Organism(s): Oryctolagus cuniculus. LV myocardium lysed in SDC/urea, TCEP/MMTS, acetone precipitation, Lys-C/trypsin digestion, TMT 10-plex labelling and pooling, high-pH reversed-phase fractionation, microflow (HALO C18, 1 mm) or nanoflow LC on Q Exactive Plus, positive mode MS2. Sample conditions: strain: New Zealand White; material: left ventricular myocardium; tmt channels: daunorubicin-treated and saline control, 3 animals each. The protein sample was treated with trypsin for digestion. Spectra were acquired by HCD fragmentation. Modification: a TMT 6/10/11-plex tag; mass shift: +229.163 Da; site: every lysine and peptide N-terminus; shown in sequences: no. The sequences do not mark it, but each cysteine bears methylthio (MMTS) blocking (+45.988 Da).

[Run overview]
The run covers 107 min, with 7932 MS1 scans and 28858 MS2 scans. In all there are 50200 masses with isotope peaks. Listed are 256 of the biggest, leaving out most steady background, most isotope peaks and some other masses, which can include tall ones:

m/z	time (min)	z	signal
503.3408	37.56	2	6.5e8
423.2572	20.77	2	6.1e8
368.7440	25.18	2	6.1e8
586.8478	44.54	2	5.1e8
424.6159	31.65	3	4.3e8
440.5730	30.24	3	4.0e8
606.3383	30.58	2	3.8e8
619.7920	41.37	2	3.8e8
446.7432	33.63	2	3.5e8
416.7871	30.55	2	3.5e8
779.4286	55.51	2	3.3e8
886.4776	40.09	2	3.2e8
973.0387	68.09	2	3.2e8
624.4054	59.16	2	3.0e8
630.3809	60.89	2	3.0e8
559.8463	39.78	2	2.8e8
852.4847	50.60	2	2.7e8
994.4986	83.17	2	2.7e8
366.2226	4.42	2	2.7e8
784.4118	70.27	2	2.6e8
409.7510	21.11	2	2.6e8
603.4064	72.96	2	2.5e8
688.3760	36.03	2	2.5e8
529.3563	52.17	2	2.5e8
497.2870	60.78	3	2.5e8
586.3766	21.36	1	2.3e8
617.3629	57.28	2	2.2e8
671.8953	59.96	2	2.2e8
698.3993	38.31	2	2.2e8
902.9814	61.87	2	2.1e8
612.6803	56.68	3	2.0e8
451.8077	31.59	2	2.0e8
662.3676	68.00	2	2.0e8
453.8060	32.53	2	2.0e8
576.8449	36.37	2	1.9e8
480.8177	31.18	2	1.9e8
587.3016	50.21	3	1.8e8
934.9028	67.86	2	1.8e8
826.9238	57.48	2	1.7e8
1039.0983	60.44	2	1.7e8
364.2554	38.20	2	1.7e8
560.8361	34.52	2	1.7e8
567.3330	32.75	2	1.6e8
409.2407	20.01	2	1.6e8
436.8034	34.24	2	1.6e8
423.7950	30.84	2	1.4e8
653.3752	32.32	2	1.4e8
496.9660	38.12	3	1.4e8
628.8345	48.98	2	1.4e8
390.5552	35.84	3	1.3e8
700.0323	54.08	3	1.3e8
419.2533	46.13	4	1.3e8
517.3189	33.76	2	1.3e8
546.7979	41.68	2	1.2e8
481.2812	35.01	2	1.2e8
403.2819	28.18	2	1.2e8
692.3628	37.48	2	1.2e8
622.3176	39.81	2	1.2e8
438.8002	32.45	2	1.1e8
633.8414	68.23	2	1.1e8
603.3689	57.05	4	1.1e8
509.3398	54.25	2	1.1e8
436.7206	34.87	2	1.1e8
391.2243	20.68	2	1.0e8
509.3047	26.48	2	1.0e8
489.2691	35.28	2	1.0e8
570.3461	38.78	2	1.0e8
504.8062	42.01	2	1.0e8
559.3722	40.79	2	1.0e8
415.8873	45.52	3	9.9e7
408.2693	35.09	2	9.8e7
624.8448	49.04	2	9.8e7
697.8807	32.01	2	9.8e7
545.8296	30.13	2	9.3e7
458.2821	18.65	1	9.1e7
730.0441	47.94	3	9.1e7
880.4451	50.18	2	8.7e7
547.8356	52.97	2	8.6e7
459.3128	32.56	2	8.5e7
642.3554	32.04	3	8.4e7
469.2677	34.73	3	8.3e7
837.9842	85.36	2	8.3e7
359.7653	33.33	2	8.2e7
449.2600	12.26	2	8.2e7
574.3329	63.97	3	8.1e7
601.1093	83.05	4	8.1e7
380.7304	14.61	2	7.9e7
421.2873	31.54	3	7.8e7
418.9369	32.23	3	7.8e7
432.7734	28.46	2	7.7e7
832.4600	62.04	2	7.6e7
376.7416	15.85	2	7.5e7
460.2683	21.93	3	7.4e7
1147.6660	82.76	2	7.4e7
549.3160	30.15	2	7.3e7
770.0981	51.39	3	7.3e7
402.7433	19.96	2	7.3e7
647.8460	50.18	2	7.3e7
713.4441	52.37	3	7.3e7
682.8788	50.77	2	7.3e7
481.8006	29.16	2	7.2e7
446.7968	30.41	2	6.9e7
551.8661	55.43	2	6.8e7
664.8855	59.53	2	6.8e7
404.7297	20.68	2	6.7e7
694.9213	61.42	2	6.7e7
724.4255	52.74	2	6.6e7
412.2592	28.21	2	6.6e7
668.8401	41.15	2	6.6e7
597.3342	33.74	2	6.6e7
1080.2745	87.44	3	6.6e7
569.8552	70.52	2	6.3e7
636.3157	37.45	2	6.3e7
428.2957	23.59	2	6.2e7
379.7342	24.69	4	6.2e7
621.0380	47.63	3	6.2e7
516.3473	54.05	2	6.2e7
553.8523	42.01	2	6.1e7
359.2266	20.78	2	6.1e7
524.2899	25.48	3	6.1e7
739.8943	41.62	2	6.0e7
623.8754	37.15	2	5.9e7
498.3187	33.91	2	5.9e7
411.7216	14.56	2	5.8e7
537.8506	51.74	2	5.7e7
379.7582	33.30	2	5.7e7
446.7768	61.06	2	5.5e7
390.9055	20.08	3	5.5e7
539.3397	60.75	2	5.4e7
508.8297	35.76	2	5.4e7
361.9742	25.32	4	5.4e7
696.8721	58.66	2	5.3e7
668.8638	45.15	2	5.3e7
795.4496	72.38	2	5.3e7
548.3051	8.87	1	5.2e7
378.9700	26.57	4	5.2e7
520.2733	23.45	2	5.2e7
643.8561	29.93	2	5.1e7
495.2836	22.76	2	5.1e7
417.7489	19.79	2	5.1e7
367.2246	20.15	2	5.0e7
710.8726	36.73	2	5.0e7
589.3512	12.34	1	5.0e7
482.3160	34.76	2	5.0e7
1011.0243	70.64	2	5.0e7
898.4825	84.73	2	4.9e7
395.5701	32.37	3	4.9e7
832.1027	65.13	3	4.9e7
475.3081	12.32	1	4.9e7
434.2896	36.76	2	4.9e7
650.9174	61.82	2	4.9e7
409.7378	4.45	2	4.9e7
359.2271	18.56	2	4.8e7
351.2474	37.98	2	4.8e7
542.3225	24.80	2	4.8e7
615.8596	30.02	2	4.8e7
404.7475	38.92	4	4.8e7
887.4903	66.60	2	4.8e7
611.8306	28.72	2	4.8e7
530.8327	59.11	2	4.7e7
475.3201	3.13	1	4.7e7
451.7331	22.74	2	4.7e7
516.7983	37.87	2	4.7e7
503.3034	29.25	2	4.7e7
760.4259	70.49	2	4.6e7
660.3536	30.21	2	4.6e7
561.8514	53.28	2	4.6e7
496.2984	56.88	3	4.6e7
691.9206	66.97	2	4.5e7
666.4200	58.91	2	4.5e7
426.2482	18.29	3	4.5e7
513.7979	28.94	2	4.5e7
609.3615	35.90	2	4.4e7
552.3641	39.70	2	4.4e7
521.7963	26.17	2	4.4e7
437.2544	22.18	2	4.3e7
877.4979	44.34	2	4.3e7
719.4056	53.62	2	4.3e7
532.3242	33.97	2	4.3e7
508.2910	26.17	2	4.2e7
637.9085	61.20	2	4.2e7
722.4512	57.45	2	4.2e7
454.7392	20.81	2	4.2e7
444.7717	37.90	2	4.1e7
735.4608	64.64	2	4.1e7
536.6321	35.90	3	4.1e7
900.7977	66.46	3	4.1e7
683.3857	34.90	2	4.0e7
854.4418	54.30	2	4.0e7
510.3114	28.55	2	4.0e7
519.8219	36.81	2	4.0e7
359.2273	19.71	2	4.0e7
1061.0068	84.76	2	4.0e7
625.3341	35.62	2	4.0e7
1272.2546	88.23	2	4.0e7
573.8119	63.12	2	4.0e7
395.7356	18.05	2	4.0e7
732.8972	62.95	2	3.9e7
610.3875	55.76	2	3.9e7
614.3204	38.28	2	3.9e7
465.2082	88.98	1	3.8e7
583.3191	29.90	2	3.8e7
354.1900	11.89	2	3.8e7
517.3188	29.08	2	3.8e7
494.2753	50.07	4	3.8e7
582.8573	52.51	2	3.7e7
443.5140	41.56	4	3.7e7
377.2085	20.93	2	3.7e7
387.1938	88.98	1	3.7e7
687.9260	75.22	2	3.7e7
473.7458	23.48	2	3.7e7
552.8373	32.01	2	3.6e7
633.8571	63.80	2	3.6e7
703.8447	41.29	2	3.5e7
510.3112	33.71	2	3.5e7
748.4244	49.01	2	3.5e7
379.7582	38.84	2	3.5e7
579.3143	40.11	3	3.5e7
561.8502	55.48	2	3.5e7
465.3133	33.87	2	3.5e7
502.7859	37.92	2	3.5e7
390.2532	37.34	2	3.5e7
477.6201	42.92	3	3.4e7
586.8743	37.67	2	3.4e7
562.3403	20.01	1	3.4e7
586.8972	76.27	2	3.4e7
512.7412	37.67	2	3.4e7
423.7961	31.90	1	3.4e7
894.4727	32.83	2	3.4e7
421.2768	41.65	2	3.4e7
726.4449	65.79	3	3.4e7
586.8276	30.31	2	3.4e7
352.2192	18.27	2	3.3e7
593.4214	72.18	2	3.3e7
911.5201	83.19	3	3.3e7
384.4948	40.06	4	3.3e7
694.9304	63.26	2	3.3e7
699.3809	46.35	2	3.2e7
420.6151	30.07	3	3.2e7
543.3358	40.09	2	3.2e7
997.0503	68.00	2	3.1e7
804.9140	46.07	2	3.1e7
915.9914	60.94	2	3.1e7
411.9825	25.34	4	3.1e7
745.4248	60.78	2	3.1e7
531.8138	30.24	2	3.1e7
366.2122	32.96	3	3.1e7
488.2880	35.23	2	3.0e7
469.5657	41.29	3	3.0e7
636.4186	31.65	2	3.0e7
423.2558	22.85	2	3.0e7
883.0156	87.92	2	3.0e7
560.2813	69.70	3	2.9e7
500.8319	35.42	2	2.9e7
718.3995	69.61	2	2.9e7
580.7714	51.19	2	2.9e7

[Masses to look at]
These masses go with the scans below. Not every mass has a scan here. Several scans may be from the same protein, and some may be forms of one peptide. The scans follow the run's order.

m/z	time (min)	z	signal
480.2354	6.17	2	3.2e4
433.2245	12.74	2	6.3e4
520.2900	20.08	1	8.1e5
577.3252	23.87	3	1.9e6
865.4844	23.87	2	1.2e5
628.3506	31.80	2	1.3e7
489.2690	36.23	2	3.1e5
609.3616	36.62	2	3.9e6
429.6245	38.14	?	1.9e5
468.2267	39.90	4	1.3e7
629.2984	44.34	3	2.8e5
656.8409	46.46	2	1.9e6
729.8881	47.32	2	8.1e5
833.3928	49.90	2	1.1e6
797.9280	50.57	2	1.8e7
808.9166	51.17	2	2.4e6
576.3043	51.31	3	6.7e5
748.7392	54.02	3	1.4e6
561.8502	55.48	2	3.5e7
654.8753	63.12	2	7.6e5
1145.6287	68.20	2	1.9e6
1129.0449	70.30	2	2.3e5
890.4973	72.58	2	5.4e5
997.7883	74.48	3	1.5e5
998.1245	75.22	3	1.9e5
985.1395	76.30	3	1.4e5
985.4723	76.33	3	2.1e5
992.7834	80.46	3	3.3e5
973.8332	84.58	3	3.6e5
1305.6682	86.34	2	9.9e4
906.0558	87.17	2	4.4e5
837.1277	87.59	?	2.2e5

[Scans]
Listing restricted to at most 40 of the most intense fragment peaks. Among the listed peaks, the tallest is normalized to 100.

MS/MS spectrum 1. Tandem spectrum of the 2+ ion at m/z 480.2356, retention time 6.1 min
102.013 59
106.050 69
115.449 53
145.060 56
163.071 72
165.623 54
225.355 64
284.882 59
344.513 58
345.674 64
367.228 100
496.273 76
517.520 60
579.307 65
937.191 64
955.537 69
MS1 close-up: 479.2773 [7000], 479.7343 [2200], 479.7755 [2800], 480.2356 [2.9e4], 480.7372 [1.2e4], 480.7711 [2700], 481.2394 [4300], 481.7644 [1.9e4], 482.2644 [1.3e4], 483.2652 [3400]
Plausible peptides:
1. HETEAGS [0.60]
Protein: Sirtuin 5 (SIRT5, A0A5F9DAR1), if the peptide is right
Peak annotations: 106.050 = y1+, 145.060 = y2-H2O+, 163.071 = y2+, 367.228 = b1+, 496.273 = b2+, 579.307 = b3-H2O+

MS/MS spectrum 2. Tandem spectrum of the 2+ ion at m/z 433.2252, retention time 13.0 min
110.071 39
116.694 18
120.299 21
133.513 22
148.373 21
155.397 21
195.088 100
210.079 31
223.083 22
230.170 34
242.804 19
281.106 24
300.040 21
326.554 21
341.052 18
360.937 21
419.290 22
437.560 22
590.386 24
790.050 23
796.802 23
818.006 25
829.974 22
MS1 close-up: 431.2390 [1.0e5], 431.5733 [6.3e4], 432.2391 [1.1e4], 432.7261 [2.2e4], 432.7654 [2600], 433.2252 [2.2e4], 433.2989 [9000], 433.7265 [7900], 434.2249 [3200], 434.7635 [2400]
Plausible peptides: unknown

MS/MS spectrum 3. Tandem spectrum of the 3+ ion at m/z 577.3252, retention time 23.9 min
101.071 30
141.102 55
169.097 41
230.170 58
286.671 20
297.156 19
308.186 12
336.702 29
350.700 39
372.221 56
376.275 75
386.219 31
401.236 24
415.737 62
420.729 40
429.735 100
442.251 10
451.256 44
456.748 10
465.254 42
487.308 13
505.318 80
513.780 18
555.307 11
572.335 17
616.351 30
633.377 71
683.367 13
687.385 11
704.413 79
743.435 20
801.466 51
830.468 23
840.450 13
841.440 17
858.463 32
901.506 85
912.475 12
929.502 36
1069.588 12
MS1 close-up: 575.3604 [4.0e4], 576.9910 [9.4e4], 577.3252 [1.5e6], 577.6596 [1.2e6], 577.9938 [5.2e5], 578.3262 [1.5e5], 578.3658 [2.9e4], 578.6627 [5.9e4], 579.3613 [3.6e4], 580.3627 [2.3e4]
Plausible peptides:
1. RGEQASAPAQEK [0.99]
Protein: Sorbin and SH3 domain containing 1 (SORBS1, G1T5V5)
Peak annotations: 101.071 = Imm-Q, 141.102 = internal AP-CO, 169.097 = internal AP, 230.170 = whole tag, 286.671 = b3++, 297.156 = internal PAQ, 308.186 = y3-H2O++, 350.700 = b4++, 376.275 = y1+, 386.219 = b5++, 401.236 = y5++, 420.729 = b6-H2O++, 429.735 = b6++, 465.254 = b7++, 487.308 = y2-H2O+, 505.318 = y2+, 513.780 = b8++, 555.307 = b3-NH3+, 572.335 = b3+, 616.351 = y3-NH3+, 633.377 = y3+, 683.367 = b4-NH3+, 687.385 = y4-NH3+, 704.413 = y4+, 801.466 = y5+, 830.468 = a6+, 840.450 = b6-H2O+, 841.440 = b6-NH3+, 858.463 = b6+, 901.506 = a7+, 912.475 = b7-NH3+, 929.502 = b7+

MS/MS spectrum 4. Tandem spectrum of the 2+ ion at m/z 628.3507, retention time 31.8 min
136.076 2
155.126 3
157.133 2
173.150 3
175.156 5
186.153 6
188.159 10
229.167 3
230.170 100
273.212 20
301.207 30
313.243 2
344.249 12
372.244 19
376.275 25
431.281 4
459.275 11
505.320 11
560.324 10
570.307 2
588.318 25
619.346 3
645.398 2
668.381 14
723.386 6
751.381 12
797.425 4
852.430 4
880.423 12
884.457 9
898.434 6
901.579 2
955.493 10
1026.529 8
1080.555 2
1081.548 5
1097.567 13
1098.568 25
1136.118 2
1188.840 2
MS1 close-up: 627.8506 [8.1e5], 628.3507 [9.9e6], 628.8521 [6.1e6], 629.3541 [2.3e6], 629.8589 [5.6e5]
Plausible peptides:
1. AASEYEK [0.99]
Protein: Sarcolemmal membrane-associated protein (SLMAP, Q28623)
Peak annotations: 136.076 = Imm-Y, 230.170 = whole tag, 273.212 = a1+, 301.207 = b1+, 344.249 = a2+, 372.244 = b2+, 376.275 = y1+, 431.281 = a3+, 459.275 = b3+, 505.320 = y2+, 560.324 = a4+, 570.307 = b4-H2O+, 588.318 = b4+, 619.346 = precursor-H2O++, 668.381 = y3+, 723.386 = a5+, 751.381 = b5+, 797.425 = y4+, 852.430 = a6+, 880.423 = b6+, 884.457 = y5+, 955.493 = y6+

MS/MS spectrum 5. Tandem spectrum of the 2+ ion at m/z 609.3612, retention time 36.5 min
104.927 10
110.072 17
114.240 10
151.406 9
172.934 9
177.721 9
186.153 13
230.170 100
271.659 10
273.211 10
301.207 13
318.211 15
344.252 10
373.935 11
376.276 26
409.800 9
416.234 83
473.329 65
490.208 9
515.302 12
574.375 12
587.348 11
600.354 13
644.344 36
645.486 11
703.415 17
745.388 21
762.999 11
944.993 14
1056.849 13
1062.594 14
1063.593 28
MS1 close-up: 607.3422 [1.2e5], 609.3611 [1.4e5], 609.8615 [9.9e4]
Plausible peptides:
1. ADVETPK [0.99]
Protein: Angiotensinogen (AGT, G1SDD6)
Peak annotations: 230.170 = whole tag, 273.211 = a1+, 301.207 = b1+, 376.276 = y1+, 416.234 = b2+, 473.329 = y2+, 515.302 = b3+, 574.375 = y3+, 600.354 = precursor-H2O++, 644.344 = b4+, 703.415 = y4+, 745.388 = b5+

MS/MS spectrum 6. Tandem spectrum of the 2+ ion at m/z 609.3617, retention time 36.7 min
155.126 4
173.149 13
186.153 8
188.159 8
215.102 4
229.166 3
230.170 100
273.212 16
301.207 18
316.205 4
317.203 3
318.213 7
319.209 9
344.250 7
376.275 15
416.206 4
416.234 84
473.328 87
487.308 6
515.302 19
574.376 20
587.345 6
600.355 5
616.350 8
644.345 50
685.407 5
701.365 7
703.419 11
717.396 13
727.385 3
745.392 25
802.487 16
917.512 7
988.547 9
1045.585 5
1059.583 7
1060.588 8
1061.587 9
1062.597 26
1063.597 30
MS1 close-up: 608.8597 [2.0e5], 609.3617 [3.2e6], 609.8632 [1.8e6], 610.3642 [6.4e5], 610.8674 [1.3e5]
Same precursor as scan 5 and at about the same time. Shared peaks include that scan's b2+, b3+, b4+, b5+, y1+, y2+, y3+ and y4+.
Plausible peptides:
1. ADVETPK [0.99]
Protein: Angiotensinogen (AGT, G1SDD6)
Peak annotations: 215.102 = internal DV, 230.170 = whole tag, 273.212 = a1+, 301.207 = b1+, 376.275 = y1+, 416.234 = b2+, 473.328 = y2+, 487.308 = a3+, 515.302 = b3+, 574.376 = y3+, 600.355 = precursor-H2O++, 616.350 = a4+, 644.345 = b4+, 685.407 = y4-H2O+, 703.419 = y4+, 717.396 = a5+, 727.385 = b5-H2O+, 745.392 = b5+, 802.487 = y5+, 917.512 = y6+

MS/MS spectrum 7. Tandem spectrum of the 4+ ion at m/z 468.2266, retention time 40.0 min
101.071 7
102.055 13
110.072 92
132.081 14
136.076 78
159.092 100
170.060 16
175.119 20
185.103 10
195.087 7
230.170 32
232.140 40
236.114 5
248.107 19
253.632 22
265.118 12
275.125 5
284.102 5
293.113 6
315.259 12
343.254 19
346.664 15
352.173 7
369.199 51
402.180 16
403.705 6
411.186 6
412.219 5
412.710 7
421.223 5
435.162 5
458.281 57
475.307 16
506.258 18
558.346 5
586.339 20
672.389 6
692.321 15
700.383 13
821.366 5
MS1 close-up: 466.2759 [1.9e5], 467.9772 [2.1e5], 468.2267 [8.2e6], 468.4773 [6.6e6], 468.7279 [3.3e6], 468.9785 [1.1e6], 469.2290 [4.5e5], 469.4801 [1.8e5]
Plausible peptides:
1. IDQNWYEGEHHGR [0.99]
Protein: Sorbin and SH3 domain containing 1 (SORBS1, G1T5V5)
Peak annotations: 101.071 = Imm-Q, 102.055 = Imm-E, 110.072 = Imm-H, 136.076 = Imm-Y, 159.092 = Imm-W, 175.119 = y1+, 185.103 = y3++, 195.087 = internal HG, 230.170 = whole tag, 232.140 = y2+, 253.632 = y4++, 265.118 = internal YE-CO, 275.125 = internal HH, 293.113 = internal YE, 315.259 = a1+, 343.254 = b1+, 346.664 = y6++, 352.173 = y3-NH3+, 369.199 = y3+, 402.180 = y7-H2O++, 411.186 = y7++, 458.281 = b2+, 506.258 = y4+, 558.346 = a3+, 586.339 = b3+, 672.389 = a4+, 692.321 = y6+, 700.383 = b4+, 821.366 = y7+

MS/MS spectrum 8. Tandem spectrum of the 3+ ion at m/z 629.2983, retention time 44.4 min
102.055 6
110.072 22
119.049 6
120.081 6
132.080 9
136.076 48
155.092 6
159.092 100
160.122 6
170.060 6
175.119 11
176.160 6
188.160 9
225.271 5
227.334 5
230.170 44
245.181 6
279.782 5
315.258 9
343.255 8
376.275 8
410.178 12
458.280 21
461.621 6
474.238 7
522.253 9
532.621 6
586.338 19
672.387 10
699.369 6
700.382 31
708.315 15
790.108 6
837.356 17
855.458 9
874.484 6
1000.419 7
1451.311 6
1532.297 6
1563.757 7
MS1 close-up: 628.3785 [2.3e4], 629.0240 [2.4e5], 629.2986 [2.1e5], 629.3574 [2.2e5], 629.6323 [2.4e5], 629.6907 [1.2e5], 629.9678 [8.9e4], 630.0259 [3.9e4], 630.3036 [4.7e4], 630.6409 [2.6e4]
Plausible peptides:
1. IDQNWYEGEH[Oxidation]HGR [0.35]
2. IDQNWYEGEHH[Oxidation]GR [0.35]
The doubt is over which residue is modified.
Protein: Sorbin and SH3 domain containing 1 (SORBS1, G1T5V5), if the peptide is right
Peak annotations (best match): 102.055 = Imm-E, 110.072 = Imm-H, 136.076 = Imm-Y, 159.092 = Imm-W, 175.119 = y1+, 230.170 = whole tag, 315.258 = a1+, 343.255 = b1+, 410.178 = y7-H2O++, 458.280 = b2+, 522.253 = y4+, 586.338 = b3+, 672.387 = a4+, 700.382 = b4+, 708.315 = y6+, 837.356 = y7+, 1000.419 = y8+

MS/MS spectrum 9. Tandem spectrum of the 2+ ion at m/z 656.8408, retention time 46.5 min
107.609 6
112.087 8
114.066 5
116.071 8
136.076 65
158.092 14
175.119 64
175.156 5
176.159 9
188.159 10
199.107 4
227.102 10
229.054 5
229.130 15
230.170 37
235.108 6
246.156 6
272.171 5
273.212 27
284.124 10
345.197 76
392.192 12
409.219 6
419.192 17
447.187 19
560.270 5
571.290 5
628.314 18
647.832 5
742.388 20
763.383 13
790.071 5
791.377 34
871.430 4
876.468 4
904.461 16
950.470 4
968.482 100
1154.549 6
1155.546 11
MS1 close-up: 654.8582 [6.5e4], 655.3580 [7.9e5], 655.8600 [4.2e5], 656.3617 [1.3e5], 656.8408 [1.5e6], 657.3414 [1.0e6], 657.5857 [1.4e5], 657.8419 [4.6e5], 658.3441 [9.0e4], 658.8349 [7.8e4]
Plausible peptides:
1. DPEGYIYAR [0.99]
Protein: N-acyl-aliphatic-L-amino acid amidohydrolase (ACY1, A0A5F9DJR5)
Peak annotations: 112.087 = Imm-R-NH3, 136.076 = Imm-Y, 158.092 = y1-NH3+, 175.119 = y1+, 199.107 = internal PE-CO, 227.102 = internal PE, 229.130 = y2-NH3+, 230.170 = whole tag, 235.108 = internal YA, 246.156 = y2+, 284.124 = internal PEG, 345.197 = b1+, 392.192 = y3-NH3+, 409.219 = y3+, 447.187 = internal PEGY, 560.270 = internal PEGYI, 571.290 = b3+, 628.314 = b4+, 647.832 = precursor-H2O++, 742.388 = y6+, 763.383 = a5+, 791.377 = b5+, 871.430 = y7+, 876.468 = a6+, 904.461 = b6+, 950.470 = y8-H2O+, 968.482 = y8+

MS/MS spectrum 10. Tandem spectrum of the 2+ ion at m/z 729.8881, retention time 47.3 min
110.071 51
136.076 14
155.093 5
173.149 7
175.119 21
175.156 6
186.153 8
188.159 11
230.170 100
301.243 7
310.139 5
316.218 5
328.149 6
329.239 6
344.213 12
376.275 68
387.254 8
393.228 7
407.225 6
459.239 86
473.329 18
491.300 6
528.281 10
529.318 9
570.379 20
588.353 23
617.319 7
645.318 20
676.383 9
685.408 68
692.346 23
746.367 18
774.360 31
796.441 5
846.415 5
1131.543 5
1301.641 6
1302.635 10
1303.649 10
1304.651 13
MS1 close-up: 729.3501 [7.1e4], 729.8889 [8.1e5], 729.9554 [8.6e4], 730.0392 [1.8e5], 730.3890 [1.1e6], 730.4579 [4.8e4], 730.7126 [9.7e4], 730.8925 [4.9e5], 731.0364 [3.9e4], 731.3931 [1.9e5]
Plausible peptides:
1. NDWEPPDK [0.99]
Protein: Sorbin and SH3 domain containing 1 (SORBS1, G1T5V5)
Peak annotations: 230.170 = whole tag, 310.139 = internal PPD, 316.218 = a1+, 344.213 = b1+, 376.275 = y1+, 459.239 = b2+, 491.300 = y2+, 588.353 = y3+, 617.319 = a3+, 645.318 = b3+, 685.408 = y4+, 746.367 = a4+, 774.360 = b4+, 796.441 = y5-H2O+

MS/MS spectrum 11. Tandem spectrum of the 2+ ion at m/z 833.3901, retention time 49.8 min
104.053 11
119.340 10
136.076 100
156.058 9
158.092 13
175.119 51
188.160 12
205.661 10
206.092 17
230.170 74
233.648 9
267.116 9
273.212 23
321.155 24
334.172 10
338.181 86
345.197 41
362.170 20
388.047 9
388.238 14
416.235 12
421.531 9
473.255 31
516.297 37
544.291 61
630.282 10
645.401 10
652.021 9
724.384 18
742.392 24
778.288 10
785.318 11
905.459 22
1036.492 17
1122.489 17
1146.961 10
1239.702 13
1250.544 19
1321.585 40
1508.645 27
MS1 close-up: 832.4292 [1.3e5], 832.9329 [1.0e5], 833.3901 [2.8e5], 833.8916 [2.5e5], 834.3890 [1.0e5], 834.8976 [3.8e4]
Plausible peptides:
1. DAGAPTYMYEYR [0.99]
Protein: Liver carboxylesterase 1 (P12337)
Peak annotations: 104.053 = Imm-M, 136.076 = Imm-Y, 158.092 = y1-NH3+, 175.119 = y1+, 230.170 = whole tag, 321.155 = y2-NH3+, 338.181 = y2+, 345.197 = b1+, 362.170 = internal PTY, 388.238 = a2+, 416.235 = b2+, 473.255 = b3+, 516.297 = a4+, 544.291 = b4+, 630.282 = y4+, 724.384 = b6-H2O+, 742.392 = b6+, 785.318 = internal PTYMYE, 905.459 = b7+, 1036.492 = b8+, 1122.489 = y8+, 1250.544 = y10+, 1321.585 = y11+

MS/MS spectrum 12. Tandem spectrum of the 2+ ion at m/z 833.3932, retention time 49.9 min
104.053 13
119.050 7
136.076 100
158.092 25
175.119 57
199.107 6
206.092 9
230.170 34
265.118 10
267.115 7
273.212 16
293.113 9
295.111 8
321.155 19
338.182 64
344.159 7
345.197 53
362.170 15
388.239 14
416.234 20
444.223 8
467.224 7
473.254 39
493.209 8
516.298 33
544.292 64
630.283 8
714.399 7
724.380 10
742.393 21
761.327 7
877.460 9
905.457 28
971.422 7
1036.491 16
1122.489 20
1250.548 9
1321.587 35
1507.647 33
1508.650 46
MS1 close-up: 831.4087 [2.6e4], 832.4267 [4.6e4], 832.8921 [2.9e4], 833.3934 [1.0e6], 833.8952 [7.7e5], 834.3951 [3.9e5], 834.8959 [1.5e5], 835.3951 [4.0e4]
Same precursor as scan 11 and at about the same time. Recurring here: that scan's b7+, b8+, y1+, y2+, y4+, y8+, y10+ and y11+.
Plausible peptides:
1. DAGAPTYMYEYR [0.99]
Protein: Liver carboxylesterase 1 (P12337)
Peak annotations: 104.053 = Imm-M, 136.076 = Imm-Y, 158.092 = y1-NH3+, 175.119 = y1+, 199.107 = internal PT, 230.170 = whole tag, 265.118 = internal TY, 267.115 = internal YM-CO, 293.113 = internal YE, 295.111 = internal YM, 321.155 = y2-NH3+, 338.182 = y2+, 344.159 = internal PTY-H2O, 345.197 = b1+, 362.170 = internal PTY, 388.239 = a2+, 416.234 = b2+, 467.224 = y3+, 473.254 = b3+, 493.209 = internal PTYM, 516.298 = a4+, 544.292 = b4+, 630.283 = y4+, 714.399 = a6+, 724.380 = b6-H2O+, 742.393 = b6+, 761.327 = y5+, 877.460 = a7+, 905.457 = b7+, 1036.491 = b8+, 1122.489 = y8+, 1250.548 = y10+, 1321.587 = y11+

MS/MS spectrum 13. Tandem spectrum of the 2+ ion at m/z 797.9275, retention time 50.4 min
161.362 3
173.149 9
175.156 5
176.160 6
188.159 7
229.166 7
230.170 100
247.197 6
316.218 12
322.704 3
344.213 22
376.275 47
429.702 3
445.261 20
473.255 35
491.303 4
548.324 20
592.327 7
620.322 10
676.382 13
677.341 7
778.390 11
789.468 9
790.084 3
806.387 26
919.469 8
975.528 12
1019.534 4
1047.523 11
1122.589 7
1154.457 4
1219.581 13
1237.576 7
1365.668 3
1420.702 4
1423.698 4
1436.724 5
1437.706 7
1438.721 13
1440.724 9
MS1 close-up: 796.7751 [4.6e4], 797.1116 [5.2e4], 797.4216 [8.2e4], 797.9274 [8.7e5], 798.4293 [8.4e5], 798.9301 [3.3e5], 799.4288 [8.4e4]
Plausible peptides:
1. NEFGELQGDK [0.99]
Protein: Protein-glutamine gamma-glutamyltransferase 2 (TGM2, A0A5F9DRZ3)
Peak annotations: 230.170 = whole tag, 316.218 = a1+, 344.213 = b1+, 376.275 = y1+, 445.261 = a2+, 473.255 = b2+, 491.303 = y2+, 548.324 = y3+, 592.327 = a3+, 620.322 = b3+, 676.382 = y4+, 677.341 = b4+, 778.390 = a5+, 789.468 = y5+, 806.387 = b5+, 919.469 = b6+, 975.528 = y7+, 1019.534 = a7+, 1047.523 = b7+, 1122.589 = y8+, 1219.581 = b9+

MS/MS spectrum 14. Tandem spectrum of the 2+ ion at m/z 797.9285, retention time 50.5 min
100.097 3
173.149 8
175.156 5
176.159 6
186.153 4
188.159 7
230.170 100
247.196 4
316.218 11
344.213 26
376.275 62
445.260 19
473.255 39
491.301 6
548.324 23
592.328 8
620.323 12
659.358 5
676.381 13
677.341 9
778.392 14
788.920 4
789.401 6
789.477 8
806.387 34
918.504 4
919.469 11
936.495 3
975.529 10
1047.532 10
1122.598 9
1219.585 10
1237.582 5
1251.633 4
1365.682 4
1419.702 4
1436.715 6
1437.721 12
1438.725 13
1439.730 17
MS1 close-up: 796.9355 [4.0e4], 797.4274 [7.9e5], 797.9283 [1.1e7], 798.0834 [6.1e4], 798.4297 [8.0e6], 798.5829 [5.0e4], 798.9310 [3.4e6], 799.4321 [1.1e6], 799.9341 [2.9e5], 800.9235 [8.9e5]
Same precursor as scan 13 and at about the same time. Shared peaks include that scan's b7+, b9+, y1+, y2+, y3+, y4+, y7+ and y8+.
Plausible peptides:
1. NEFGELQGDK [0.99]
Protein: Protein-glutamine gamma-glutamyltransferase 2 (TGM2, A0A5F9DRZ3)
Peak annotations: 230.170 = whole tag, 316.218 = a1+, 344.213 = b1+, 376.275 = y1+, 445.260 = a2+, 473.255 = b2+, 491.301 = y2+, 548.324 = y3+, 592.328 = a3+, 620.323 = b3+, 659.358 = y4-NH3+, 676.381 = y4+, 677.341 = b4+, 778.392 = a5+, 788.920 = precursor-H2O++, 806.387 = b5+, 918.504 = y6+, 919.469 = b6+, 975.529 = y7+, 1047.532 = b7+, 1122.598 = y8+, 1219.585 = b9+, 1251.633 = y9+

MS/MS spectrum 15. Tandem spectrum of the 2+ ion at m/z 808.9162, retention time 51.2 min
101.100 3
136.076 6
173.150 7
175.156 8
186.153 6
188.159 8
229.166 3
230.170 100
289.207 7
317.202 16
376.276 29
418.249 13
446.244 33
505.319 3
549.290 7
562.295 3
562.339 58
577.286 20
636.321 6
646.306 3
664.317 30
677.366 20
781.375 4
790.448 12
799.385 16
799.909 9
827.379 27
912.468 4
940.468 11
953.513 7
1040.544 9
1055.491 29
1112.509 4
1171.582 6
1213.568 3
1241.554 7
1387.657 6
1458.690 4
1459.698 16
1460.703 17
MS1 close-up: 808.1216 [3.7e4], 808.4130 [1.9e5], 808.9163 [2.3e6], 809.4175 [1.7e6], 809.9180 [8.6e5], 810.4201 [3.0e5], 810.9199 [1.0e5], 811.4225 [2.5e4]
Plausible peptides:
1. SEMSYIDGEK [0.99]
Protein: Sorbin and SH3 domain containing 1 (SORBS1, G1T5V5)
Peak annotations: 136.076 = Imm-Y, 230.170 = whole tag, 289.207 = a1+, 317.202 = b1+, 376.276 = y1+, 418.249 = a2+, 446.244 = b2+, 505.319 = y2+, 549.290 = a3+, 562.339 = y3+, 577.286 = b3+, 636.321 = a4+, 646.306 = b4-H2O+, 664.317 = b4+, 677.366 = y4+, 790.448 = y5+, 799.385 = a5+, 799.909 = precursor-H2O++, 827.379 = b5+, 912.468 = a6+, 940.468 = b6+, 953.513 = y6+, 1040.544 = y7+, 1055.491 = b7+, 1112.509 = b8+, 1171.582 = y8+, 1241.554 = b9+

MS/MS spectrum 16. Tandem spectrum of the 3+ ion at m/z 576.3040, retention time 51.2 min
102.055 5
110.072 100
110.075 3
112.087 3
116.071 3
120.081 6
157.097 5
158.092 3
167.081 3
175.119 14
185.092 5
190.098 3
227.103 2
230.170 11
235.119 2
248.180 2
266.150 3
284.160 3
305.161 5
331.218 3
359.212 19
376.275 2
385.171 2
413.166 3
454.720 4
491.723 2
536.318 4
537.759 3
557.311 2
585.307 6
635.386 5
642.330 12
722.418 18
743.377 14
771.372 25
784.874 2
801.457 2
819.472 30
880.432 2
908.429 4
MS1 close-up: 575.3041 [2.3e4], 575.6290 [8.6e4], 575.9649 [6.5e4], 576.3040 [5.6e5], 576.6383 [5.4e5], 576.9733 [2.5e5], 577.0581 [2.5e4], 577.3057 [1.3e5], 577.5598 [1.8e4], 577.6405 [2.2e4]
Plausible peptides:
1. EPEGEHPSVTLFR [0.99]
Protein: N-acyl-aliphatic-L-amino acid amidohydrolase (ACY1, A0A5F9DJR5)
Peak annotations: 102.055 = Imm-E, 110.072 = Imm-H, 112.087 = Imm-R-NH3, 120.081 = Imm-F, 157.097 = internal PS-CO, 158.092 = y1-NH3+, 167.081 = internal PS-H2O, 175.119 = y1+, 185.092 = internal PS, 227.103 = internal PE, 230.170 = whole tag, 235.119 = internal HP, 266.150 = internal PSV-H2O, 284.160 = internal PSV, 305.161 = y2-NH3+, 331.218 = a1+, 359.212 = b1+, 413.166 = internal PEGE, 454.720 = b6++, 536.318 = y4+, 537.759 = b8-H2O++, 557.311 = a3+, 585.307 = b3+, 635.386 = y5+, 642.330 = b4+, 722.418 = y6+, 743.377 = a5+, 771.372 = b5+, 801.457 = y7-H2O+, 819.472 = y7+, 880.432 = a6+, 908.429 = b6+

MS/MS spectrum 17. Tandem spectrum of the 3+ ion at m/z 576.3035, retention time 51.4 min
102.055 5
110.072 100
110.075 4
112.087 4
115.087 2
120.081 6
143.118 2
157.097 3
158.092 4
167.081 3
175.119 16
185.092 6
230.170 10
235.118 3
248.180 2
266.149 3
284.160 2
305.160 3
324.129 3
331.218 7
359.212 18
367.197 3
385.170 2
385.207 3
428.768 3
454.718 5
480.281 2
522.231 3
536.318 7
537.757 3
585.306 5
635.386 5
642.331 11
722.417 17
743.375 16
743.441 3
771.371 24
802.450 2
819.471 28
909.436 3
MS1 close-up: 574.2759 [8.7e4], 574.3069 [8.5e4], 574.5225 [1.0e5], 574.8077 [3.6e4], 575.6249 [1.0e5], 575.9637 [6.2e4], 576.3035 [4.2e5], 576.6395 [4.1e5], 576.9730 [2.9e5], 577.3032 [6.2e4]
The same precursor as scan 16 and at about the same time. The peaks in common include that scan's b4+, b5+, b6++, y1+, y4+, y5+, y6+ and y7+.
Plausible peptides:
1. EPEGEHPSVTLFR [0.99]
Protein: N-acyl-aliphatic-L-amino acid amidohydrolase (ACY1, A0A5F9DJR5)
Peak annotations: 102.055 = Imm-E, 110.072 = Imm-H, 112.087 = Imm-R-NH3, 120.081 = Imm-F, 157.097 = internal PS-CO, 158.092 = y1-NH3+, 167.081 = internal PS-H2O, 175.119 = y1+, 185.092 = internal PS, 230.170 = whole tag, 235.118 = internal HP, 266.149 = internal PSV-H2O, 284.160 = internal PSV, 305.160 = y2-NH3+, 324.129 = internal GEH, 331.218 = a1+, 359.212 = b1+, 385.207 = internal PSVT, 454.718 = b6++, 536.318 = y4+, 537.757 = b8-H2O++, 585.306 = b3+, 635.386 = y5+, 642.331 = b4+, 722.417 = y6+, 743.375 = a5+, 771.371 = b5+, 802.450 = y7-NH3+, 819.471 = y7+

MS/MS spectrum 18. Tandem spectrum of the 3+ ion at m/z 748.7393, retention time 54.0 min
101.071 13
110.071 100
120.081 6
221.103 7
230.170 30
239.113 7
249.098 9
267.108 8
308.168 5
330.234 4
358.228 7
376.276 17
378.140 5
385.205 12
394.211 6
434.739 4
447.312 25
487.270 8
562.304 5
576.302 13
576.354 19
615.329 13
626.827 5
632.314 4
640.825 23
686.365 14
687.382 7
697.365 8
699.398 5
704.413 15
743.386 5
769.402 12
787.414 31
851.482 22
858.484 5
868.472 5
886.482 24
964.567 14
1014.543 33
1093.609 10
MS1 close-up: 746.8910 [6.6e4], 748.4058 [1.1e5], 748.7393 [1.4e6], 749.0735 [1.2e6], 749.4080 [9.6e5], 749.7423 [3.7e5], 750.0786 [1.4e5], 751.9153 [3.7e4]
Plausible peptides:
1. QEQATVQHELFQEAK [0.99]
Protein: Coiled-coil-helix-coiled-coil-helix domain containing 6 (CHCHD6, A0A5F9D9P6)
Peak annotations: 101.071 = Imm-Q, 110.071 = Imm-H, 120.081 = Imm-F, 230.170 = whole tag, 239.113 = internal HE-CO, 249.098 = internal HE-H2O, 267.108 = internal HE, 330.234 = a1+, 358.228 = b1+, 376.276 = y1+, 447.312 = y2+, 487.270 = b2+, 576.302 = b8++, 576.354 = y3+, 615.329 = b3+, 632.314 = b9-NH3++, 640.825 = b9++, 686.365 = b4+, 687.382 = y4-NH3+, 697.365 = b10++, 704.413 = y4+, 769.402 = b5-H2O+, 787.414 = b5+, 851.482 = y5+, 858.484 = a6+, 868.472 = b6-H2O+, 886.482 = b6+, 964.567 = y6+, 1014.543 = b7+, 1093.609 = y7+

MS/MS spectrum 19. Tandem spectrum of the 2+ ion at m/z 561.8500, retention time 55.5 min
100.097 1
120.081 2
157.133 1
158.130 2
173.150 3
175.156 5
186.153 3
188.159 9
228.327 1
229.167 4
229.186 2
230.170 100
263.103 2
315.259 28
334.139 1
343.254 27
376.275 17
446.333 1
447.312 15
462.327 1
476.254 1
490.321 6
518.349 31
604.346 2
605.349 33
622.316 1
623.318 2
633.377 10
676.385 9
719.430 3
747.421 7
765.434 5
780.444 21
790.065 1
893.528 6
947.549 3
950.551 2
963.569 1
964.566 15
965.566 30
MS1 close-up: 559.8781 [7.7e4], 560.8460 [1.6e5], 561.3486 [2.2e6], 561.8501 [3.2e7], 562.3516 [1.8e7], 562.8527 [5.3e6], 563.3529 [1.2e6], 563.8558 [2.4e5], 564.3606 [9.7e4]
Plausible peptides: unidentified

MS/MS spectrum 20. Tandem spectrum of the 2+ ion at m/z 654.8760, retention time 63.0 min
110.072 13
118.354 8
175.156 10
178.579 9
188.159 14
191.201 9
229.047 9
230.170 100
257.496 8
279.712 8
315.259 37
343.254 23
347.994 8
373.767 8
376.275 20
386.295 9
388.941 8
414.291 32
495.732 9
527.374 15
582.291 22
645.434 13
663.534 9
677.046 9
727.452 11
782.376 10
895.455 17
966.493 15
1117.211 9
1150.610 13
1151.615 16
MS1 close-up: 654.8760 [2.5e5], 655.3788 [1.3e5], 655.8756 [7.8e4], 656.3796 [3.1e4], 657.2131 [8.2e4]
Plausible peptides:
1. IAIEAGCK [0.80]
Protein: Liver carboxylesterase 1 (P12337), if the peptide is right
Peak annotations: 230.170 = whole tag, 315.259 = a1+, 343.254 = b1+, 376.275 = y1+, 386.295 = a2+, 414.291 = b2+, 527.374 = b3+, 582.291 = y3+, 727.452 = b5+, 782.376 = y5+, 895.455 = y6+, 966.493 = y7+

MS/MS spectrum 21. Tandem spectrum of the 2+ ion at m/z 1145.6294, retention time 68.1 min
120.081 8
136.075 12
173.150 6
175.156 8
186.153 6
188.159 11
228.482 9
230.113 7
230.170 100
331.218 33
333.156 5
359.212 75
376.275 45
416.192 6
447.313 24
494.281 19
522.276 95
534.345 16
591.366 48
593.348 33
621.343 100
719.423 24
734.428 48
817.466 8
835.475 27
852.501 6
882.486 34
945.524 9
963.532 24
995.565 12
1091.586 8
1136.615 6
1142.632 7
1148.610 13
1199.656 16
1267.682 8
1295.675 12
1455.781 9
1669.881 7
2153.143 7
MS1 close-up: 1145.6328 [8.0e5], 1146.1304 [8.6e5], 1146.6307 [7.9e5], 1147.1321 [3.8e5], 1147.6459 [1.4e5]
Plausible peptides:
1. EYVLTQQGFIYQGSAK [0.99]
Protein: Protein-glutamine gamma-glutamyltransferase 2 (TGM2, A0A5F9DRZ3)
Peak annotations: 120.081 = Imm-F, 136.075 = Imm-Y, 230.113 = internal TQ, 230.170 = whole tag, 331.218 = a1+, 333.156 = internal QGF, 359.212 = b1+, 376.275 = y1+, 447.313 = y2+, 494.281 = a2+, 522.276 = b2+, 534.345 = y3+, 591.366 = y4+, 593.348 = a3+, 621.343 = b3+, 719.423 = y5+, 734.428 = b4+, 817.466 = b5-H2O+, 835.475 = b5+, 882.486 = y6+, 945.524 = b6-H2O+, 963.532 = b6+, 995.565 = y7+, 1091.586 = b7+, 1136.615 = precursor-H2O++, 1142.632 = y8+, 1148.610 = b8+, 1199.656 = y9+, 1267.682 = a9+, 1295.675 = b9+, 1455.781 = y11+

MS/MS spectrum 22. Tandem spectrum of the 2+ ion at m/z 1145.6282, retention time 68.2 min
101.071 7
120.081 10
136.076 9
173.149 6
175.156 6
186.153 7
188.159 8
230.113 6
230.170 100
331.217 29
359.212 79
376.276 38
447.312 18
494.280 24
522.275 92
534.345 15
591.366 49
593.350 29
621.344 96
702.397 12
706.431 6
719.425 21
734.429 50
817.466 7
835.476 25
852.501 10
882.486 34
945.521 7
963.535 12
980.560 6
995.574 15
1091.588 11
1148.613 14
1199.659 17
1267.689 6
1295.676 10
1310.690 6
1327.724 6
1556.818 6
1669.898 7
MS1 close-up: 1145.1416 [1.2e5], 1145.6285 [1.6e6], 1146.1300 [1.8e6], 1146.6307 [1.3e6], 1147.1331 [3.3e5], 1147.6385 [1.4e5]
Same precursor as scan 21 and at about the same time. Recurring here: that scan's y1+, y2+, y3+, y4+, y5+, y6+, y7+ and y9+.
Plausible peptides:
1. EYVLTQQGFIYQGSAK [0.99]
Protein: Protein-glutamine gamma-glutamyltransferase 2 (TGM2, A0A5F9DRZ3)
Peak annotations: 101.071 = Imm-Q, 120.081 = Imm-F, 136.076 = Imm-Y, 230.113 = internal TQ, 230.170 = whole tag, 331.217 = a1+, 359.212 = b1+, 376.276 = y1+, 447.312 = y2+, 494.280 = a2+, 522.275 = b2+, 534.345 = y3+, 591.366 = y4+, 593.350 = a3+, 621.344 = b3+, 702.397 = y5-NH3+, 706.431 = a4+, 719.425 = y5+, 734.429 = b4+, 817.466 = b5-H2O+, 835.476 = b5+, 882.486 = y6+, 945.521 = b6-H2O+, 963.535 = b6+, 995.574 = y7+, 1091.588 = b7+, 1148.613 = b8+, 1199.659 = y9+, 1267.689 = a9+, 1295.676 = b9+, 1310.690 = y10-NH3+, 1327.724 = y10+, 1556.818 = y12+, 1669.898 = y13+

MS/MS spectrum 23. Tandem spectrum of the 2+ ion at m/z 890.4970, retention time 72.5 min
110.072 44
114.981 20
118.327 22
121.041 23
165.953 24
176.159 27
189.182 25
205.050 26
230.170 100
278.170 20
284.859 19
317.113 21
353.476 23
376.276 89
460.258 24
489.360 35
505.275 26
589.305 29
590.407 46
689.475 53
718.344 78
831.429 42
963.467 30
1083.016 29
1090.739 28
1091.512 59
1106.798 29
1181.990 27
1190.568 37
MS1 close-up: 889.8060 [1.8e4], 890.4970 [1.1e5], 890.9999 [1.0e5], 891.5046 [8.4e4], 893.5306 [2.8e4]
Plausible peptides:
1. TEEELMEVTLK [0.99]
Protein: Liver carboxylesterase 1 (P12337)
Peak annotations: 230.170 = whole tag, 376.276 = y1+, 460.258 = b2+, 489.360 = y2+, 589.305 = b3+, 590.407 = y3+, 689.475 = y4+, 718.344 = b4+, 831.429 = b5+, 1091.512 = b7+

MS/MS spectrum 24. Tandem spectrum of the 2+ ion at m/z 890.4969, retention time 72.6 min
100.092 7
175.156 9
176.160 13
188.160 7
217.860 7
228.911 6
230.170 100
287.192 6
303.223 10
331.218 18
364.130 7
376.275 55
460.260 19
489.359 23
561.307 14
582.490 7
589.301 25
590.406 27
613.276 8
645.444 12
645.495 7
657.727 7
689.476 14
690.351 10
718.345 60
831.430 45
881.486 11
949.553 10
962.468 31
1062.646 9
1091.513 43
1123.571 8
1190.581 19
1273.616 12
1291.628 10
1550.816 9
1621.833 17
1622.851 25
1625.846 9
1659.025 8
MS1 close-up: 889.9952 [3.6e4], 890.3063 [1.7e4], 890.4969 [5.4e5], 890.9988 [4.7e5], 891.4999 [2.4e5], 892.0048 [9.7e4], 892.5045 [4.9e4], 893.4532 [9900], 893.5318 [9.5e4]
Same precursor as scan 23 and at about the same time. The peaks in common include scan 23's b3+, b4+, b5+, b7+, y1+, y2+, y3+ and y4+.
Plausible peptides:
1. TEEELMEVTLK [0.99]
Protein: Liver carboxylesterase 1 (P12337)
Peak annotations: 230.170 = whole tag, 303.223 = a1+, 331.218 = b1+, 376.275 = y1+, 460.260 = b2+, 489.359 = y2+, 561.307 = a3+, 589.301 = b3+, 590.406 = y3+, 689.476 = y4+, 690.351 = a4+, 718.345 = b4+, 831.430 = b5+, 881.486 = precursor-H2O++, 949.553 = y6+, 962.468 = b6+, 1062.646 = y7+, 1091.513 = b7+, 1190.581 = b8+, 1273.616 = b9-H2O+, 1291.628 = b9+

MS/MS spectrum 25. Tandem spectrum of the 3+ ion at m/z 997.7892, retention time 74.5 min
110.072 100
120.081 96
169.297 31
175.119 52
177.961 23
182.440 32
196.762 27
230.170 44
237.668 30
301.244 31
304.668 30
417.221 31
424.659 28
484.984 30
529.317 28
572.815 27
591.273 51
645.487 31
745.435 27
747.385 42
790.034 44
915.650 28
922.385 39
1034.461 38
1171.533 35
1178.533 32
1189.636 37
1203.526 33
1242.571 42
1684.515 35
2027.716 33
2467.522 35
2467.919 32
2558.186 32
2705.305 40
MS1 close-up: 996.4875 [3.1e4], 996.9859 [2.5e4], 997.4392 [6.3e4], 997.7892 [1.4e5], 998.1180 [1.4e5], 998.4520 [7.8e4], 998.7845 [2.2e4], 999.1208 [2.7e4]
Plausible peptides:
1. VAESMSM[Oxidation]GSDFDVFAHITNDTAEDR isolated at M+1 [0.80]
2. VAESM[Oxidation]SMGSDFDVFAHITNDTAEDR isolated at M+1 [0.10]
The doubt is over which residue is modified.
Protein: Protein-glutamine gamma-glutamyltransferase 2 (TGM2, A0A5F9DRZ3)
Peak annotations (best match): 110.072 = Imm-H, 120.081 = Imm-F, 175.119 = y1+, 230.170 = whole tag, 301.244 = a1+, 529.317 = b3+, 591.273 = y5+, 747.385 = b5+, 1171.533 = y10+, 1242.571 = y11+

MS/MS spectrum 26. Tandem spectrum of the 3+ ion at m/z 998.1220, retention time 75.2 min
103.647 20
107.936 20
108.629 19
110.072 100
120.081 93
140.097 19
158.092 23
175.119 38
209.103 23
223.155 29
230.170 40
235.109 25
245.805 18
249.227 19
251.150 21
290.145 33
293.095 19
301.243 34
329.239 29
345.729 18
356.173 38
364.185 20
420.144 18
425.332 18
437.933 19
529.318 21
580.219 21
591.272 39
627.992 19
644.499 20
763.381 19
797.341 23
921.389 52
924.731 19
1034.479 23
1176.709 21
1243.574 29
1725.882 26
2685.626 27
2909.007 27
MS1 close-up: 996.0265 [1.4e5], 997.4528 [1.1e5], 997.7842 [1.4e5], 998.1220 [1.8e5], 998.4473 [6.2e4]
Plausible peptides:
1. VAESM[Oxidation]SMGSDFDVFAHITNDTAEDR isolated at M+2 [0.85]
Protein: Protein-glutamine gamma-glutamyltransferase 2 (TGM2, A0A5F9DRZ3)
Peak annotations: 110.072 = Imm-H, 120.081 = Imm-F, 158.092 = y1-NH3+, 175.119 = y1+, 209.103 = internal AH, 223.155 = internal HI-CO, 230.170 = whole tag, 251.150 = internal HI, 290.145 = y2+, 301.243 = a1+, 329.239 = b1+, 356.173 = internal FAH, 529.318 = b3+, 591.272 = y5+, 763.381 = b5+, 921.389 = y8+, 1034.479 = y9+

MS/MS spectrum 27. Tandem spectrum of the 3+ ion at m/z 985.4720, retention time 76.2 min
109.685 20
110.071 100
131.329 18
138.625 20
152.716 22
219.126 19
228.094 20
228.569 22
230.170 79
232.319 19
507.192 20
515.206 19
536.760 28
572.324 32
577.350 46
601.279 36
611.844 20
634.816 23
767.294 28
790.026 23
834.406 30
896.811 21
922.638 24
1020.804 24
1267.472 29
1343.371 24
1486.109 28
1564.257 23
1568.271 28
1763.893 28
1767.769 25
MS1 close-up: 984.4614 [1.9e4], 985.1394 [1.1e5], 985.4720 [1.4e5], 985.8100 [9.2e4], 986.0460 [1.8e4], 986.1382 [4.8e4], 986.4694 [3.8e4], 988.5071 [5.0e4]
Plausible peptides:
1. DLNLCHTELEADLEQM[Oxidation]ETSNK isolated at M+1 [0.80]
Protein: Sorbin and SH3 domain containing 1 (SORBS1, G1T5V5), if the peptide is right
Peak annotations: 110.071 = Imm-H, 230.170 = whole tag, 536.760 = b7++, 572.324 = b3+, 577.350 = y3+, 601.279 = b8++, 834.406 = b5+

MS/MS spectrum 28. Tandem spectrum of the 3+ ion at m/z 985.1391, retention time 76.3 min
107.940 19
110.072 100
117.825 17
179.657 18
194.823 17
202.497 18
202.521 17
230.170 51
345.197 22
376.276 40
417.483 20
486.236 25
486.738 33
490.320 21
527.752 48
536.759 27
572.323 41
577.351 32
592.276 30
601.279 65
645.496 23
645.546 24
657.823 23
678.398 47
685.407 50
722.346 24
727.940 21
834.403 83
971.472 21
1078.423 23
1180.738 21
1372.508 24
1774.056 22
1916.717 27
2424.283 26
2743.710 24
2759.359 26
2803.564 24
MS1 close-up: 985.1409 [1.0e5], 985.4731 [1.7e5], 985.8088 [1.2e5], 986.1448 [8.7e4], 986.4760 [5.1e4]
Plausible peptides:
1. DLNLCHTELEADLEQM[Oxidation]ETSNK [0.99]
Protein: Sorbin and SH3 domain containing 1 (SORBS1, G1T5V5)
Peak annotations: 110.072 = Imm-H, 230.170 = whole tag, 345.197 = b1+, 376.276 = y1+, 486.236 = b6++, 490.320 = y2+, 527.752 = b7-H2O++, 536.759 = b7++, 572.323 = b3+, 577.351 = y3+, 592.276 = b8-H2O++, 601.279 = b8++, 657.823 = b9++, 678.398 = y4+, 685.407 = b4+, 722.346 = b10++, 834.403 = b5+, 971.472 = b6+

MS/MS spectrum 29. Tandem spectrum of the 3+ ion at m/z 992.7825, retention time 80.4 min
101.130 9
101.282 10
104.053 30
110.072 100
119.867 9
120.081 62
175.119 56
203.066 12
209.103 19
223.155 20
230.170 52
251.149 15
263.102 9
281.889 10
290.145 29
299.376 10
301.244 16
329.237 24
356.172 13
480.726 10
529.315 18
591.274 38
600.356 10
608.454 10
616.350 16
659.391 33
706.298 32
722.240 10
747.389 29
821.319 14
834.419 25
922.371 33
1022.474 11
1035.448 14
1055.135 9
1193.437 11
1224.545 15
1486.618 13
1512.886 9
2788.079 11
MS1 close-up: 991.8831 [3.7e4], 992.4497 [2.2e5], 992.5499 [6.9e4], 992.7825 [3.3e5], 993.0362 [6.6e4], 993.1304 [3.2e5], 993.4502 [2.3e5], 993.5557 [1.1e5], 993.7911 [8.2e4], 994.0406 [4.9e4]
Plausible peptides:
1. VAESMSMGSDFDVFAHITN[Deamidated]DTAEDR isolated at M+1 [0.90]
Protein: Protein-glutamine gamma-glutamyltransferase 2 (TGM2, A0A5F9DRZ3)
Peak annotations: 104.053 = Imm-M, 110.072 = Imm-H, 120.081 = Imm-F, 175.119 = y1+, 203.066 = internal SD, 209.103 = internal AH, 223.155 = internal HI-CO, 230.170 = whole tag, 251.149 = internal HI, 263.102 = internal DF, 290.145 = y2+, 301.244 = a1+, 329.237 = b1+, 356.172 = internal FAH, 529.315 = b3+, 591.274 = y5+, 616.350 = b4+, 706.298 = y6+, 747.389 = b5+, 821.319 = y7+, 834.419 = b6+, 922.371 = y8+, 1022.474 = b8+, 1035.448 = y9+, 1224.545 = b10+, 1486.618 = b12+

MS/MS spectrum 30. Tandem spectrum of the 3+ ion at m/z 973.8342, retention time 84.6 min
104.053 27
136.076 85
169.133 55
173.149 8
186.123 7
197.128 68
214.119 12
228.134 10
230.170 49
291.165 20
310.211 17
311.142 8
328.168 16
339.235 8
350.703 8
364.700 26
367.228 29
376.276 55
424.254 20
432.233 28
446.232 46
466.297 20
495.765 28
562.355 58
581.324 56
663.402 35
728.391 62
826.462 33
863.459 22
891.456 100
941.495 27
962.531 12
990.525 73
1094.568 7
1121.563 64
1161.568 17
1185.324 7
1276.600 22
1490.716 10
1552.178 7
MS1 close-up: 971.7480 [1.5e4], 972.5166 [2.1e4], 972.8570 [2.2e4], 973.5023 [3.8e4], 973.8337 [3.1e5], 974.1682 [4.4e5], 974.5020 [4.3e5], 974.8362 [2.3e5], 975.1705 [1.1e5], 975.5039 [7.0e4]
Plausible peptides:
1. HVDFYVMPVINVDGYDYTWK [0.99]
Protein: Carboxypeptidase B2 (CPB2, G1TET0)
Peak annotations: 104.053 = Imm-M, 136.076 = Imm-Y, 169.133 = internal PV-CO, 186.123 = internal NV-CO, 197.128 = internal PV, 214.119 = internal NV, 228.134 = internal IN, 230.170 = whole tag, 291.165 = b3++, 310.211 = internal PVI, 328.168 = internal VMP, 339.235 = a1+, 364.700 = b4++, 367.228 = b1+, 376.276 = y1+, 424.254 = internal PVIN, 446.232 = b5++, 466.297 = b2+, 495.765 = b6++, 562.355 = y2+, 581.324 = b3+, 663.402 = y3+, 728.391 = b4+, 826.462 = y4+, 863.459 = a5+, 891.456 = b5+, 941.495 = y5+, 962.531 = a6+, 990.525 = b6+, 1121.563 = b7+, 1161.568 = y7+, 1276.600 = y8+

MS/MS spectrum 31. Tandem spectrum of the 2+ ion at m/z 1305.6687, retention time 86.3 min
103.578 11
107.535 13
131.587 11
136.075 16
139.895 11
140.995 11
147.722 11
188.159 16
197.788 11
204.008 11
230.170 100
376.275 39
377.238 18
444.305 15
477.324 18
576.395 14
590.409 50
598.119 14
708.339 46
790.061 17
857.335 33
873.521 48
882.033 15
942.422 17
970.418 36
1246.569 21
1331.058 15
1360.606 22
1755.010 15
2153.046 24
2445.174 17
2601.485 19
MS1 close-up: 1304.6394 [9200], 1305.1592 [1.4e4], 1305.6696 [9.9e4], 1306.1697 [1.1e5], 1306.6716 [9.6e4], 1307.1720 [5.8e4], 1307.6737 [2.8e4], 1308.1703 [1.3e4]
Plausible peptides:
1. FSEDCLYLNIYTPADLTK [0.99]
Protein: Liver carboxylesterase 1 (P12337)
Peak annotations: 136.075 = Imm-Y, 230.170 = whole tag, 376.275 = y1+, 377.238 = b1+, 477.324 = y2+, 590.409 = y3+, 708.339 = b4+, 857.335 = b5+, 873.521 = y6+, 942.422 = a6+, 970.418 = b6+, 1246.569 = b8+, 1360.606 = b9+

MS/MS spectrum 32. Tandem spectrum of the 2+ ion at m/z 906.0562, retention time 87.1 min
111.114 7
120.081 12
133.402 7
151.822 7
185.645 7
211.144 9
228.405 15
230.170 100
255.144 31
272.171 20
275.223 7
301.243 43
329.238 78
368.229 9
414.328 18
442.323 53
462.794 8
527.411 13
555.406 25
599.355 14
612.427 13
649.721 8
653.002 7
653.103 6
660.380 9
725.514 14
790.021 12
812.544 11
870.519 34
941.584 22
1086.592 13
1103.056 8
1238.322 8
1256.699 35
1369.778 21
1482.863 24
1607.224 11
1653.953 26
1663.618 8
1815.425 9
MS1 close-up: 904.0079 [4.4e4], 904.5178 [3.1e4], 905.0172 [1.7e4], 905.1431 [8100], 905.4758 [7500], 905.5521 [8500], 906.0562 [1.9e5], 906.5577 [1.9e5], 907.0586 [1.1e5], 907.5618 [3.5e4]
Plausible peptides:
1. VLLGLSEPIFQLPR [0.99]
Protein: Mitofusin 1 (MFN1, A0A5F9CX76)
Peak annotations: 120.081 = Imm-F, 211.144 = internal PI, 230.170 = whole tag, 255.144 = y2-NH3+, 272.171 = y2+, 301.243 = a1+, 329.238 = b1+, 368.229 = y3-NH3+, 414.328 = a2+, 442.323 = b2+, 527.411 = a3+, 555.406 = b3+, 599.355 = internal PIFQL, 612.427 = b4+, 660.380 = y5+, 725.514 = b5+, 812.544 = b6+, 870.519 = y7+, 941.584 = b7+, 1086.592 = y9+, 1256.699 = y11+, 1369.778 = y12+, 1482.863 = y13+

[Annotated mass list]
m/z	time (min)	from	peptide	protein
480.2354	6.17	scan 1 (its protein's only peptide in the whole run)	HETEAGS (uncertain)	SIRT5, if the peptide is right (rests on one peptide)
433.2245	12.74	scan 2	unknown	-
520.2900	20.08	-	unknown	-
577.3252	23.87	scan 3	RGEQASAPAQEK	SORBS1
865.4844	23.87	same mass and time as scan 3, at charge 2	RGEQASAPAQEK	SORBS1
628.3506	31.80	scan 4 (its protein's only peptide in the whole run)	AASEYEK	SLMAP (rests on one peptide)
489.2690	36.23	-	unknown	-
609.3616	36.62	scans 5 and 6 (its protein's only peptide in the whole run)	ADVETPK	AGT (rests on one peptide)
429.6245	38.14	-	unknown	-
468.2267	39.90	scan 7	IDQNWYEGEHHGR	SORBS1
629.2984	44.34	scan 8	IDQNWYEGEH[Oxidation]HGR (only a guess)	SORBS1, if the peptide is right
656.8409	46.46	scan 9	DPEGYIYAR	ACY1
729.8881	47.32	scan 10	NDWEPPDK	SORBS1
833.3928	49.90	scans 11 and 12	DAGAPTYMYEYR	Liver carboxylesterase 1 (P12337)
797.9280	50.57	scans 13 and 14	NEFGELQGDK	TGM2
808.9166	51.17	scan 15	SEMSYIDGEK	SORBS1
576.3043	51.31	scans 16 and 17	EPEGEHPSVTLFR	ACY1
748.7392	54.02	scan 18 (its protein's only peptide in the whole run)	QEQATVQHELFQEAK	CHCHD6 (rests on one peptide)
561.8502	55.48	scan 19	unknown	-
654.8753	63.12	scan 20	IAIEAGCK (uncertain)	Liver carboxylesterase 1 (P12337), if the peptide is right
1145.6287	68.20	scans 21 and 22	EYVLTQQGFIYQGSAK	TGM2
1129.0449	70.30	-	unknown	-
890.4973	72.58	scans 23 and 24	TEEELMEVTLK	Liver carboxylesterase 1 (P12337)
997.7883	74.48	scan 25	VAESMSM[Oxidation]GSDFDVFAHITNDTAEDR isolated at M+1 (site uncertain)	TGM2
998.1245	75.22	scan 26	VAESM[Oxidation]SMGSDFDVFAHITNDTAEDR isolated at M+2	TGM2
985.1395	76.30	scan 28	DLNLCHTELEADLEQM[Oxidation]ETSNK	SORBS1
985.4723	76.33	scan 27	DLNLCHTELEADLEQM[Oxidation]ETSNK isolated at M+1 (uncertain)	SORBS1, if the peptide is right
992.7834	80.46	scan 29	VAESMSMGSDFDVFAHITN[Deamidated]DTAEDR isolated at M+1	TGM2
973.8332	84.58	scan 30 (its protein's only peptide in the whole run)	HVDFYVMPVINVDGYDYTWK	CPB2 (rests on one peptide)
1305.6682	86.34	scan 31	FSEDCLYLNIYTPADLTK	Liver carboxylesterase 1 (P12337)
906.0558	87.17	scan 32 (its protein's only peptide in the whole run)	VLLGLSEPIFQLPR	MFN1 (rests on one peptide)
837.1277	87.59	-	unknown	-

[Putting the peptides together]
- Scans 3, 7, 10, 15 and 28: 5 peptides of Sorbin and SH3 domain containing 1 (SORBS1, G1T5V5). These scans cover residues 337-348, 436-445, 469-476, 562-582 and 781-793 of its 1267 residues. Scans 8 and 27 may belong here too.
- Scans 9, 16 and 17: 2 peptides of N-acyl-aliphatic-L-amino acid amidohydrolase (ACY1, A0A5F9DJR5). These scans cover residues 5-17 and 101-109 of its 408 residues.
- Scans 11, 12, 23, 24 and 31: 3 peptides of Liver carboxylesterase 1 (P12337). These scans cover residues 112-129, 289-299 and 438-449 of its 565 residues. Scan 20 may belong here too.
- Scans 13, 14, 21, 22, 25, 26 and 29: 3 peptides of Protein-glutamine gamma-glutamyltransferase 2 (TGM2, A0A5F9DRZ3). These scans cover residues 310-325, 470-479 and 631-655 of its 839 residues.